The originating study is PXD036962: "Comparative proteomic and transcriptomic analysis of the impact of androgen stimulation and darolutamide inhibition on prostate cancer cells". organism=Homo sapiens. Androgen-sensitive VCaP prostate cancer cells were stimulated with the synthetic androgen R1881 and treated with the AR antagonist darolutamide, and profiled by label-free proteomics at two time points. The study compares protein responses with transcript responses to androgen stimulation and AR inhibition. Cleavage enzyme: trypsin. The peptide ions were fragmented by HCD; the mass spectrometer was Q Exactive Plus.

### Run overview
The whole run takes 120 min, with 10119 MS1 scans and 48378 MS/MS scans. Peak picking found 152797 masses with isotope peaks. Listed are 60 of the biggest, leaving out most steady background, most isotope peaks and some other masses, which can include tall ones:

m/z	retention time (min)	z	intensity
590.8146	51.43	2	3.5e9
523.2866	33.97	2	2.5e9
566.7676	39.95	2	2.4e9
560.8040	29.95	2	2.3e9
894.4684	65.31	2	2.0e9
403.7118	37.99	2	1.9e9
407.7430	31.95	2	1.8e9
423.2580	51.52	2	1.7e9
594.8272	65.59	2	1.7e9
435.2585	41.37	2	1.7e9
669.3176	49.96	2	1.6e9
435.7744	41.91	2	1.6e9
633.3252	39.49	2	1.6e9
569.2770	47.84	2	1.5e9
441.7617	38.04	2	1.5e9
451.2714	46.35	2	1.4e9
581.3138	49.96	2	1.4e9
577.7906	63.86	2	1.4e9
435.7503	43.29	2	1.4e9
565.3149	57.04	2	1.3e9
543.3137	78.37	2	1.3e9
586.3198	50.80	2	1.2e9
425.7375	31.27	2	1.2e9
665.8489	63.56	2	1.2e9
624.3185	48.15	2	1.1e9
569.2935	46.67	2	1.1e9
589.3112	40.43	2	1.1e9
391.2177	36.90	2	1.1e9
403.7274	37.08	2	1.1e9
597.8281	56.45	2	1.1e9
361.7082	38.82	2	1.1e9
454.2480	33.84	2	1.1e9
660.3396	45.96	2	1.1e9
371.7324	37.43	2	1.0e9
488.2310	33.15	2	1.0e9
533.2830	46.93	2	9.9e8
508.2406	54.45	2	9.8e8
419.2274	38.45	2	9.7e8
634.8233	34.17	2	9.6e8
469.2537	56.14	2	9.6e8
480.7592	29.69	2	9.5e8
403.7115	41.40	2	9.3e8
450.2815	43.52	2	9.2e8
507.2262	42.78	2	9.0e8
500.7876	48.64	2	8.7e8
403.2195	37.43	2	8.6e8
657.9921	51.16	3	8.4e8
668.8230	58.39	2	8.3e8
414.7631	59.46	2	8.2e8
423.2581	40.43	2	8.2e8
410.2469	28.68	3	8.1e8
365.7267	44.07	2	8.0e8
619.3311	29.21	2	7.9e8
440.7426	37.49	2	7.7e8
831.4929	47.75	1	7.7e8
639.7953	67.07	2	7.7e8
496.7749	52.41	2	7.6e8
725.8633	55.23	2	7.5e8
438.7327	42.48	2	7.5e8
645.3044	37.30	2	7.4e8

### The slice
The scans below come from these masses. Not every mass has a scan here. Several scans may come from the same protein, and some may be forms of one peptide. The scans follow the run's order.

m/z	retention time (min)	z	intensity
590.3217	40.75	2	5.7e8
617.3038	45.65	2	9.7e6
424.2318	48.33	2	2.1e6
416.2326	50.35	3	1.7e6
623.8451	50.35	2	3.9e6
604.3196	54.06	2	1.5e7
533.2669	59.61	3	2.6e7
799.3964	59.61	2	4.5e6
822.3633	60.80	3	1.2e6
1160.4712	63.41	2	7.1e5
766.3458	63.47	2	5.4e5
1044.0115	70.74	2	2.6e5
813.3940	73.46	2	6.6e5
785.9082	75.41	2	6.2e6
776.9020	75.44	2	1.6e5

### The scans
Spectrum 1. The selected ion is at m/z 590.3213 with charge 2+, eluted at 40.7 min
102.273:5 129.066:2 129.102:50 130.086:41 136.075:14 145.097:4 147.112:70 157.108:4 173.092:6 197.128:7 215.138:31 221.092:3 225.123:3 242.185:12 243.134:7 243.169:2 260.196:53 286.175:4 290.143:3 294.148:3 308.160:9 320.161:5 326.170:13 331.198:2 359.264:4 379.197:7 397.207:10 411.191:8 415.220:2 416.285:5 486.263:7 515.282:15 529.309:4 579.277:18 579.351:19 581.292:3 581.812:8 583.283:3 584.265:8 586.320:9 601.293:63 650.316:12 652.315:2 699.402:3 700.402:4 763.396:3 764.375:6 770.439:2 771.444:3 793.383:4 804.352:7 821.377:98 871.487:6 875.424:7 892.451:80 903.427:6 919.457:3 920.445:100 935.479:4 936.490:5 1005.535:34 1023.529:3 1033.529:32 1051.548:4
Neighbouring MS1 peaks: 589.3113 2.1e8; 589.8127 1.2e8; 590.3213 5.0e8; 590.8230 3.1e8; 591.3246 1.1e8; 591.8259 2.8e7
First choice: RLSEDYGVLK
Conf.: 99%
Assigned peaks: {"y1+": 147.11, "y2+": 260.20, "y3+": 359.26, "y4+": 416.29, "y5+": 579.35, "y9+": 1023.53, "b4+": 486.26, "b5+": 601.29, "b7+": 821.38, "b7++": 411.19, "b8+": 920.45, "b9+": 1033.53, "y1-H2O+": 129.10, "y1-NH3+": 130.09, "y2-H2O+": 242.19, "y2-NH3+": 243.17, "b5-H2O+": 583.28, "b5-NH3+": 584.27, "b7-NH3+": 804.35, "b8-NH3+": 903.43, "a7+": 793.38, "a8+": 892.45, "a9+": 1005.54, "parent-NH3++": 581.81, "internal YG": 221.09, "internal YGV": 320.16, "imm Y": 136.08}
Likely co-fragmented peptide: EITALAPSTM[Oxidation]K, charge 2, m/z 589.31; its peaks: b2+ 243.13, y2+ 294.15, b4+ 415.22, y5+ 579.28, y6+ 650.32, y7+ 763.40, y9+ 935.48

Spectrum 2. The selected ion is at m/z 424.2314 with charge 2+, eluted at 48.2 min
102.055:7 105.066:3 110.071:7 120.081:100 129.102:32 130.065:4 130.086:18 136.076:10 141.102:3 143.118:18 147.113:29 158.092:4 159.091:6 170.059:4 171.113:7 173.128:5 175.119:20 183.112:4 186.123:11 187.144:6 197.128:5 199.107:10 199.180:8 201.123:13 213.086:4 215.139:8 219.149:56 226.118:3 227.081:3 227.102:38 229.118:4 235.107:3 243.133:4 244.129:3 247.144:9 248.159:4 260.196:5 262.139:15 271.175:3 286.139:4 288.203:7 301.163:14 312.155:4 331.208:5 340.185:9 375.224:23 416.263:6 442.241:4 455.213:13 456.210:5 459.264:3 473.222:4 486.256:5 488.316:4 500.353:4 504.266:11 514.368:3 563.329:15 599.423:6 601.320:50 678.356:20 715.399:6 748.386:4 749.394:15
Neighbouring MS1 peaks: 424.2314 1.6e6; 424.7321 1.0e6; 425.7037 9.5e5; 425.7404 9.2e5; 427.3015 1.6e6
First choice: VFPEIDK
Conf.: 99%
Assigned peaks: {"y1+": 147.11, "y2+": 262.14, "y3+": 375.22, "y4+": 504.27, "y5+": 601.32, "y5++": 301.16, "y6+": 748.39, "b2+": 247.14, "y1-H2O+": 129.10, "y1-NH3+": 130.09, "y2-H2O+": 244.13, "y4-H2O+": 486.26, "a2+": 219.15, "internal PE-CO": 199.11, "internal ID-CO": 201.12, "internal EI-CO": 215.14, "internal PE": 227.10, "internal ID": 229.12, "internal EI": 243.13, "internal PEI": 340.19, "internal PEID": 455.21, "imm E": 102.06, "imm F": 120.08}

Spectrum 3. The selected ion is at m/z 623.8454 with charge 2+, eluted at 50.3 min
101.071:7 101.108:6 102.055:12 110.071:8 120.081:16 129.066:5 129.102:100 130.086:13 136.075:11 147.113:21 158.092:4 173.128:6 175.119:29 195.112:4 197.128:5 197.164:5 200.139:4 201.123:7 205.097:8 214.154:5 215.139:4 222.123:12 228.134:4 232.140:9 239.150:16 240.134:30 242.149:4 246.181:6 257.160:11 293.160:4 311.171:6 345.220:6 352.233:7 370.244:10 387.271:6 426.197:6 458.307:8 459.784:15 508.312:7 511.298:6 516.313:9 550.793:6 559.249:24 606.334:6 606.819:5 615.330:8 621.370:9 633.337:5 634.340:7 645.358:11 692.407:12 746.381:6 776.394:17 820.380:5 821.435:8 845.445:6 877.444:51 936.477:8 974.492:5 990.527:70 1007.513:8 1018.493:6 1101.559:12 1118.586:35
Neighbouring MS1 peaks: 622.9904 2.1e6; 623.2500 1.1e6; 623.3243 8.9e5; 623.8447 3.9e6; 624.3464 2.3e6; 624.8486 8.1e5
First choice: KQITMEELVR
Conf.: 99%
Assigned peaks: {"y1+": 175.12, "y3+": 387.27, "y4+": 516.31, "y5+": 645.36, "y6+": 776.39, "y7+": 877.44, "y8+": 990.53, "y9+": 1118.59, "b2+": 257.16, "b3+": 370.24, "y1-NH3+": 158.09, "y9-NH3+": 1101.56, "y9-H2O++": 550.79, "b2-H2O+": 239.15, "b2-NH3+": 240.13, "b3-H2O+": 352.23, "b5-NH3++": 293.16, "a1+": 101.11, "parent-NH3++": 615.33, "internal IT-H2O": 197.13, "internal QI-CO": 214.15, "internal IT": 215.14, "internal QI": 242.15, "imm Q": 101.07, "imm E": 102.06}

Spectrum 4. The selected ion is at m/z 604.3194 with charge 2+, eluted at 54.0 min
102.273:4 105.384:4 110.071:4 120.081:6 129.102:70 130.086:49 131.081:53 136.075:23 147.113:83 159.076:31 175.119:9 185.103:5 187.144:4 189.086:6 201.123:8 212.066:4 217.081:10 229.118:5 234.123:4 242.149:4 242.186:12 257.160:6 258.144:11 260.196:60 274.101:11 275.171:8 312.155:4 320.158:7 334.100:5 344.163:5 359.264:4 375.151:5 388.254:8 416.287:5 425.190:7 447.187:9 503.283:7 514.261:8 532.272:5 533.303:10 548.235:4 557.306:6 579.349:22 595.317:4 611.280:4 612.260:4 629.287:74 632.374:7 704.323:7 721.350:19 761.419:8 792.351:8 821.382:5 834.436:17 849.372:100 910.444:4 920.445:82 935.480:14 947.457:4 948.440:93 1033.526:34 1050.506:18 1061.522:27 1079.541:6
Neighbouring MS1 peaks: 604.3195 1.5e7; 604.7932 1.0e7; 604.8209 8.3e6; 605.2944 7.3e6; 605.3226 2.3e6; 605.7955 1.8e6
Compared with scan 1, this peptide measures about 28.00 Da heavier. Shared peaks include scan 1's y1+, y2+, y3+, y4+ and y5+. Moved by the same mass, divided by the ion's charge: that scan's b4+ to 514.26, b5+ to 629.29, b7+ to 849.37, b7++ to 425.19, b8+ to 948.44.
First choice: [Formyl]-RLSEDYGVLK
Conf.: 85%
Assigned peaks: {"y1+": 147.11, "y2+": 260.20, "y3+": 359.26, "y4+": 416.29, "y5+": 579.35, "y8+": 910.44, "b1+": 185.10, "b4+": 514.26, "b5+": 629.29, "b6+": 792.35, "b7+": 849.37, "b7++": 425.19, "b8+": 948.44, "b9+": 1061.52, "y1-H2O+": 129.10, "y1-NH3+": 130.09, "y2-H2O+": 242.19, "b5-H2O+": 611.28, "b5-NH3+": 612.26, "a7+": 821.38, "a8+": 920.45, "a9+": 1033.53, "parent-H2O++": 595.32, "internal SE-CO": 189.09, "internal LS": 201.12, "internal SE": 217.08, "internal YGV": 320.16, "imm Y": 136.08}

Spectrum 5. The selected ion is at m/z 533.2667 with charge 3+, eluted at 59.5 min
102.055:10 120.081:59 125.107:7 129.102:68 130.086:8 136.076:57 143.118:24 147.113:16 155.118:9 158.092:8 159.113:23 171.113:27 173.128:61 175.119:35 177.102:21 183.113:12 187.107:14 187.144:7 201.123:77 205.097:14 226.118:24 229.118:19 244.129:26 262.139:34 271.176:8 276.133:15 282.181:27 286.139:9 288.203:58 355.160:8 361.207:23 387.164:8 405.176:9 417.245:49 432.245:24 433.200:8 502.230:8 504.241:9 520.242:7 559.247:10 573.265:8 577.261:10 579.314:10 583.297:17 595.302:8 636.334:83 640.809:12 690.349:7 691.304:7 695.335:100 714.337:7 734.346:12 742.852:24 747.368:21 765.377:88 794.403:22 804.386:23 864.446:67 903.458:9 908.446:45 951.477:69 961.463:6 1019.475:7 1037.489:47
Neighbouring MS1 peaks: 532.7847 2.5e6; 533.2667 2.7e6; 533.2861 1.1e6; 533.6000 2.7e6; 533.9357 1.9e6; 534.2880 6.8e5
First choice: LGFDKENVYDELR
Conf.: 99%
Assigned peaks: {"y1+": 175.12, "y2+": 288.20, "y3+": 417.25, "y5+": 695.34, "y6+": 794.40, "y7+": 908.45, "y8+": 1037.49, "y9++": 583.30, "y10++": 640.81, "y11++": 714.34, "y12++": 742.85, "b2+": 171.11, "b6+": 690.35, "b7+": 804.39, "b8+": 903.46, "y1-NH3+": 158.09, "y2-NH3+": 271.18, "y8-H2O+": 1019.48, "y12-NH3++": 734.35, "a2+": 143.12, "internal GF-CO": 177.10, "internal GF": 205.10, "internal DK": 244.13, "internal FDKE": 520.24, "imm E": 102.06, "imm F": 120.08, "imm Y": 136.08}

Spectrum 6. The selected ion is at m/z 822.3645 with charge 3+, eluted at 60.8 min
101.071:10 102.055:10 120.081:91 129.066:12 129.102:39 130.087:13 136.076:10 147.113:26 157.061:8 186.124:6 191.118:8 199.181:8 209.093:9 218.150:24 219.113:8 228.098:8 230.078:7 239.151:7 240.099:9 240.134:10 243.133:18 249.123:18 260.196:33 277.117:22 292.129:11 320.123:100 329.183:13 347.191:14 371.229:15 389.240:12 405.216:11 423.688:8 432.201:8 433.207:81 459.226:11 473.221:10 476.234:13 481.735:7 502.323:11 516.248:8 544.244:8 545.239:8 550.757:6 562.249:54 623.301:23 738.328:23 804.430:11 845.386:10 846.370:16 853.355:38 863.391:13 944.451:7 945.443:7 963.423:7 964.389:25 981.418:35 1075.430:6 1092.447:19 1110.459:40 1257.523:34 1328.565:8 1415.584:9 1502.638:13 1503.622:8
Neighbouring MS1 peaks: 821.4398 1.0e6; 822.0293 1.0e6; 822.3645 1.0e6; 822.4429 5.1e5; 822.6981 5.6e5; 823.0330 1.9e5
First choice: QKEFTDNVSSAFEQDDFEEAK picked at isotope +1
Conf.: 99%
Assigned peaks: {"y1+": 147.11, "y2+": 218.15, "y3+": 347.19, "y4+": 476.23, "y5+": 623.30, "y6+": 738.33, "y7+": 853.36, "y8+": 981.42, "y9+": 1110.46, "y10+": 1257.52, "y11+": 1328.57, "y12+": 1415.58, "y13+": 1502.64, "b7+": 863.39, "b7++": 432.20, "b8++": 481.74, "y1-H2O+": 129.10, "y1-NH3+": 130.09, "y3-H2O+": 329.18, "y8-NH3+": 964.39, "y9-H2O+": 1092.45, "b2-H2O+": 239.15, "b2-NH3+": 240.13, "b2-H2O++": 120.08, "b4-NH3+": 516.25, "b7-H2O+": 845.39, "b7-NH3+": 846.37, "b7-NH3++": 423.69, "b8-H2O+": 944.45, "b8-NH3+": 945.44, "b8-NH3++": 473.22, "a1+": 101.07, "internal AF-CO": 191.12, "internal AF": 219.11, "internal DN": 230.08, "internal FT": 249.12, "internal EF": 277.12, "imm E": 102.06}

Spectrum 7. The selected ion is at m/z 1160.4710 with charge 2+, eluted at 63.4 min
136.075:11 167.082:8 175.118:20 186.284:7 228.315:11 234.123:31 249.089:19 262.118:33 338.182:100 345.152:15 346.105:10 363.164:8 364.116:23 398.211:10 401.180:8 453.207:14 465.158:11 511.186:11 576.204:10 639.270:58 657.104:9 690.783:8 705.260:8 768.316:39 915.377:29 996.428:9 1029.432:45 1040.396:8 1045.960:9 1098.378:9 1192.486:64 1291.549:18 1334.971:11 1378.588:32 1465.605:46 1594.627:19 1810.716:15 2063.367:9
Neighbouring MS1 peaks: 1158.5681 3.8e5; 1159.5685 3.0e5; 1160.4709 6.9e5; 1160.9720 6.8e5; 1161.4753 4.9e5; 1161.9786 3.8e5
First choice: NFTM[Oxidation]DTESSVYNFEGEDYR
Conf.: 99%
Assigned peaks: {"y1+": 175.12, "y2+": 338.18, "y3+": 453.21, "y5+": 639.27, "y6+": 768.32, "y7+": 915.38, "y8+": 1029.43, "y9+": 1192.49, "y10+": 1291.55, "y11+": 1378.59, "y12+": 1465.61, "y15+": 1810.72, "b2+": 262.12, "b3+": 363.16, "b3-H2O+": 345.15, "a2+": 234.12, "internal TM[Oxidation]": 249.09, "internal TM[Oxidation]D-H2O": 346.11, "internal TM[Oxidation]D": 364.12, "internal GEDY": 465.16, "internal FTM[Oxidation]D": 511.19, "imm Y": 136.08}

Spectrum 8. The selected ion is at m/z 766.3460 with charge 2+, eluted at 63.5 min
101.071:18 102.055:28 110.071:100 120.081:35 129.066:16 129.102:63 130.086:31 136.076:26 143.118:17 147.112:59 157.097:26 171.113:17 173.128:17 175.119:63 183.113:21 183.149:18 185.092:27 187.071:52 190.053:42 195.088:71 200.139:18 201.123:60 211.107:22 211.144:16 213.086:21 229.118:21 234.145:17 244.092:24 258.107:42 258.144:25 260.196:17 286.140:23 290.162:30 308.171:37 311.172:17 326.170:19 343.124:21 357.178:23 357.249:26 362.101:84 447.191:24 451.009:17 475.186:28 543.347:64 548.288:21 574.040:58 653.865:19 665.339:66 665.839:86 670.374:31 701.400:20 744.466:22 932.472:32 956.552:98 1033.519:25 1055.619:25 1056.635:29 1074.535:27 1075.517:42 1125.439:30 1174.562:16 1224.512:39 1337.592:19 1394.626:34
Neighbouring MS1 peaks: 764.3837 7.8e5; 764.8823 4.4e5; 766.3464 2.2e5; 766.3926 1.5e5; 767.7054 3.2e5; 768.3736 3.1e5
First choice: HGIVEDW[Dioxidation]DLMER
Conf.: 80%
Assigned peaks: {"y1+": 175.12, "y4+": 548.29, "y8+": 1125.44, "y9+": 1224.51, "y10+": 1337.59, "y11+": 1394.63, "b2+": 195.09, "b3+": 308.17, "b3-H2O+": 290.16, "imm E": 102.06, "imm H": 110.07}

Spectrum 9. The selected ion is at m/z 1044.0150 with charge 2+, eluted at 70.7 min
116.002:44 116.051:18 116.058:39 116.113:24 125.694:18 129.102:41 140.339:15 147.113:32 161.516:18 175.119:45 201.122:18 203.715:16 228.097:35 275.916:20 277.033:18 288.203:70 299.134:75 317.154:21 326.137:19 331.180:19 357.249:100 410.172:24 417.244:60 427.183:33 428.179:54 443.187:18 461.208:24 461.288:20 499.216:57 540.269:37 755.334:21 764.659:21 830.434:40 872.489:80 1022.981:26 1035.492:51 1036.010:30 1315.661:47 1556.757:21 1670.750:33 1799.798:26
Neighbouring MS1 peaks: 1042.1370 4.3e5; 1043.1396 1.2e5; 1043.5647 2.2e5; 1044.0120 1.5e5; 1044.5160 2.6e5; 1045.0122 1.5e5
First choice: [Formyl]-AQAEAQQPTFDALRDELR
Conf.: 90%
Assigned peaks: {"y1+": 175.12, "y2+": 288.20, "y3+": 417.24, "y7+": 872.49, "y14++": 830.43, "b2+": 228.10, "b3+": 299.13, "b4+": 428.18, "b5+": 499.22, "b7+": 755.33, "b15+": 1670.75, "b16+": 1799.80, "y11-NH3+": 1315.66, "b4-H2O+": 410.17, "parent-NH3++": 1035.49}

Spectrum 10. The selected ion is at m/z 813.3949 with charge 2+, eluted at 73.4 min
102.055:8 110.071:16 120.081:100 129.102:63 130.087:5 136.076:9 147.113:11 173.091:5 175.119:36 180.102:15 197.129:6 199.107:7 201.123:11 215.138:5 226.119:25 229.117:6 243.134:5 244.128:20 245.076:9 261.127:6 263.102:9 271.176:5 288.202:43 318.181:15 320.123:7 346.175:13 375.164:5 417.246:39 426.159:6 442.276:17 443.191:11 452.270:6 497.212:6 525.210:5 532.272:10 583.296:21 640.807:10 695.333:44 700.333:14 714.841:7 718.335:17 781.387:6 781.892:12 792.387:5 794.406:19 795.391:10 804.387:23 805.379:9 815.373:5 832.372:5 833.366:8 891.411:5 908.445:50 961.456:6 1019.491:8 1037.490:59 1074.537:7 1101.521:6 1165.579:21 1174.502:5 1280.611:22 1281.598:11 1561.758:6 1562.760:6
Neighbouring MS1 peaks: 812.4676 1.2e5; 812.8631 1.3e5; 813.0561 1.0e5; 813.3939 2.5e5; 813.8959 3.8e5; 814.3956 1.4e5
Compared with scan 5, the neutral mass is about 28.00 Da heavier. Shared peaks include that scan's y2+, y3+, y5+, y6+, y7+, y8+, y9++ and y10++. Shifted by that mass: scan 5's b2+ to 199.11, b6+ to 718.34, b7+ to 832.37.
First choice: [Formyl]-LGFDKENVYDELR
Conf.: 90%
Assigned peaks: {"y1+": 175.12, "y2+": 288.20, "y3+": 417.25, "y4+": 532.27, "y5+": 695.33, "y6+": 794.41, "y7+": 908.45, "y8+": 1037.49, "y9+": 1165.58, "y9++": 583.30, "y10+": 1280.61, "y10++": 640.81, "b2+": 199.11, "b3+": 346.18, "b6+": 718.34, "b7+": 832.37, "y2-NH3+": 271.18, "y7-NH3+": 891.41, "y8-H2O+": 1019.49, "b4-H2O+": 443.19, "b6-H2O+": 700.33, "a3+": 318.18, "parent-H2O++": 804.39, "internal EL-CO": 215.14, "internal EL": 243.13, "internal DK": 244.13, "internal DE": 245.08, "internal FD": 263.10, "internal GFD": 320.12, "imm E": 102.06, "imm F": 120.08, "imm Y": 136.08}

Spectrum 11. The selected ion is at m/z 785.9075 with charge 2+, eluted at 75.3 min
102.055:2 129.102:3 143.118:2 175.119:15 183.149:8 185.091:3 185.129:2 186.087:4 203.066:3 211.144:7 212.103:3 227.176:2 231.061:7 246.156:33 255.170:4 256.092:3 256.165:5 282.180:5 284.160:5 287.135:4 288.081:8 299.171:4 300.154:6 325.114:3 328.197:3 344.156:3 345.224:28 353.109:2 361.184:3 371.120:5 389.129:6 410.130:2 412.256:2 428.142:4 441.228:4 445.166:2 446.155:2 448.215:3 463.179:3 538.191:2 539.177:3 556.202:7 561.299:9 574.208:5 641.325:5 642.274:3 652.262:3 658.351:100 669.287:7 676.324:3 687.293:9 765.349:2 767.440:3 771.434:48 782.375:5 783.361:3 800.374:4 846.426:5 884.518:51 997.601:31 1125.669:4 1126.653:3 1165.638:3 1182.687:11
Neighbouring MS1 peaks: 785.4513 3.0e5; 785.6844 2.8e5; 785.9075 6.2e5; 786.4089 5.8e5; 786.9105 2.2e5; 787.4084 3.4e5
First choice: DDGTGQLLLPLSDAR
Conf.: 99%
Assigned peaks: {"y1+": 175.12, "y2+": 246.16, "y3+": 361.18, "y4+": 448.22, "y5+": 561.30, "y6+": 658.35, "y7+": 771.43, "y8+": 884.52, "y9+": 997.60, "y10+": 1125.67, "y11+": 1182.69, "b2+": 231.06, "b3+": 288.08, "b4+": 389.13, "b5+": 446.16, "b6+": 574.21, "b7+": 687.29, "b8+": 800.37, "y3-NH3+": 344.16, "y6-NH3+": 641.33, "b4-H2O+": 371.12, "b5-H2O+": 428.14, "b6-H2O+": 556.20, "b7-H2O+": 669.29, "a2+": 203.07, "internal LP-CO": 183.15, "internal GQ": 186.09, "internal LP": 211.14, "internal LL": 227.18, "internal TGQ": 287.14, "internal GQL": 299.17, "internal GQLL": 412.26}

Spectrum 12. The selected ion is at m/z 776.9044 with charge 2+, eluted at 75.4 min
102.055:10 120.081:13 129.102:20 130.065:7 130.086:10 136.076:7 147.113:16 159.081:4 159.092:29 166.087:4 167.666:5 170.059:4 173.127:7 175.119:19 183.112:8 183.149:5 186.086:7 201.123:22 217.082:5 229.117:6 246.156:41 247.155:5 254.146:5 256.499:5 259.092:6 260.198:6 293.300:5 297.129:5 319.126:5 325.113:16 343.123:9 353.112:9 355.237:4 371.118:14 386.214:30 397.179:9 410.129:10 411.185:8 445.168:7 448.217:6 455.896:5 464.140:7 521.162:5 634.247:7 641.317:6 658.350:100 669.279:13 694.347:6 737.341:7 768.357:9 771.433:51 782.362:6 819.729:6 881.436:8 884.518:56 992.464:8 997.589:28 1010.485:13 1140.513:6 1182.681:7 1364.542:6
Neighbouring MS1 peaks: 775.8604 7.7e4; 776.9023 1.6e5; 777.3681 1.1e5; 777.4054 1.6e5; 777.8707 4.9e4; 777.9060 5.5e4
First choice: D[Dehydrated]DGTGQLLLPLSDAR
Conf.: 35%
Could also be: DD[Dehydrated]GTGQLLLPLSDAR (prob. 35%); DDGT[Dehydrated]GQLLLPLSDAR (prob. 15%)
Assigned peaks (top candidate): {"y1+": 175.12, "y2+": 246.16, "y4+": 448.22, "y6+": 658.35, "y7+": 771.43, "y8+": 884.52, "y9+": 997.59, "y11+": 1182.68, "b4+": 371.12, "b7+": 669.28, "b8+": 782.36, "y6-NH3+": 641.32, "b4-H2O+": 353.11, "b5-H2O+": 410.13, "a4+": 343.12, "internal LS-CO": 173.13, "internal LS-H2O": 183.11, "internal GQ": 186.09, "internal LS": 201.12}

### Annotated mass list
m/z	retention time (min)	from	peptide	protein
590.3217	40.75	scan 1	RLSEDYGVLK	PRDX2
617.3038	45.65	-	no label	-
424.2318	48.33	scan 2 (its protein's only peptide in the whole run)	VFPEIDK	DUS1L (rests on one peptide)
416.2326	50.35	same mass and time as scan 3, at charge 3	KQITMEELVR	PLEC
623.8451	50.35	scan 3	KQITMEELVR	PLEC
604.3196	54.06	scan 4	[Formyl]-RLSEDYGVLK	PRDX2
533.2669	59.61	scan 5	LGFDKENVYDELR	SMARCA5
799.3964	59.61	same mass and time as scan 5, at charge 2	LGFDKENVYDELR	SMARCA5
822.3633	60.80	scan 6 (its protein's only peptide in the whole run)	QKEFTDNVSSAFEQDDFEEAK picked at isotope +1	HSCB (rests on one peptide)
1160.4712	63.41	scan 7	NFTM[Oxidation]DTESSVYNFEGEDYR	SMARCA5
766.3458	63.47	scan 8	HGIVEDW[Dioxidation]DLMER (uncertain)	ACTR3, if the peptide is right
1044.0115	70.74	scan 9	[Formyl]-AQAEAQQPTFDALRDELR	PLEC
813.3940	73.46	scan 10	[Formyl]-LGFDKENVYDELR	SMARCA5
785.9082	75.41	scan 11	DDGTGQLLLPLSDAR	PLEC
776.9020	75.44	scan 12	D[Dehydrated]DGTGQLLLPLSDAR (site uncertain)	PLEC

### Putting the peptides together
- Scans 3, 9, 11 and 12: 3 peptides of Plectin (PLEC, Q15149). These scans cover residues 1274-1291, 4004-4018 and 4027-4036 of its 4684 residues.
- Scans 5, 7 and 10: 2 peptides of SWI/SNF-related matrix-associated actin-dependent regulator of chromatin subfamily A member 5 (SMARCA5, O60264). These scans cover residues 702-720 and 962-974 of its 1052 residues.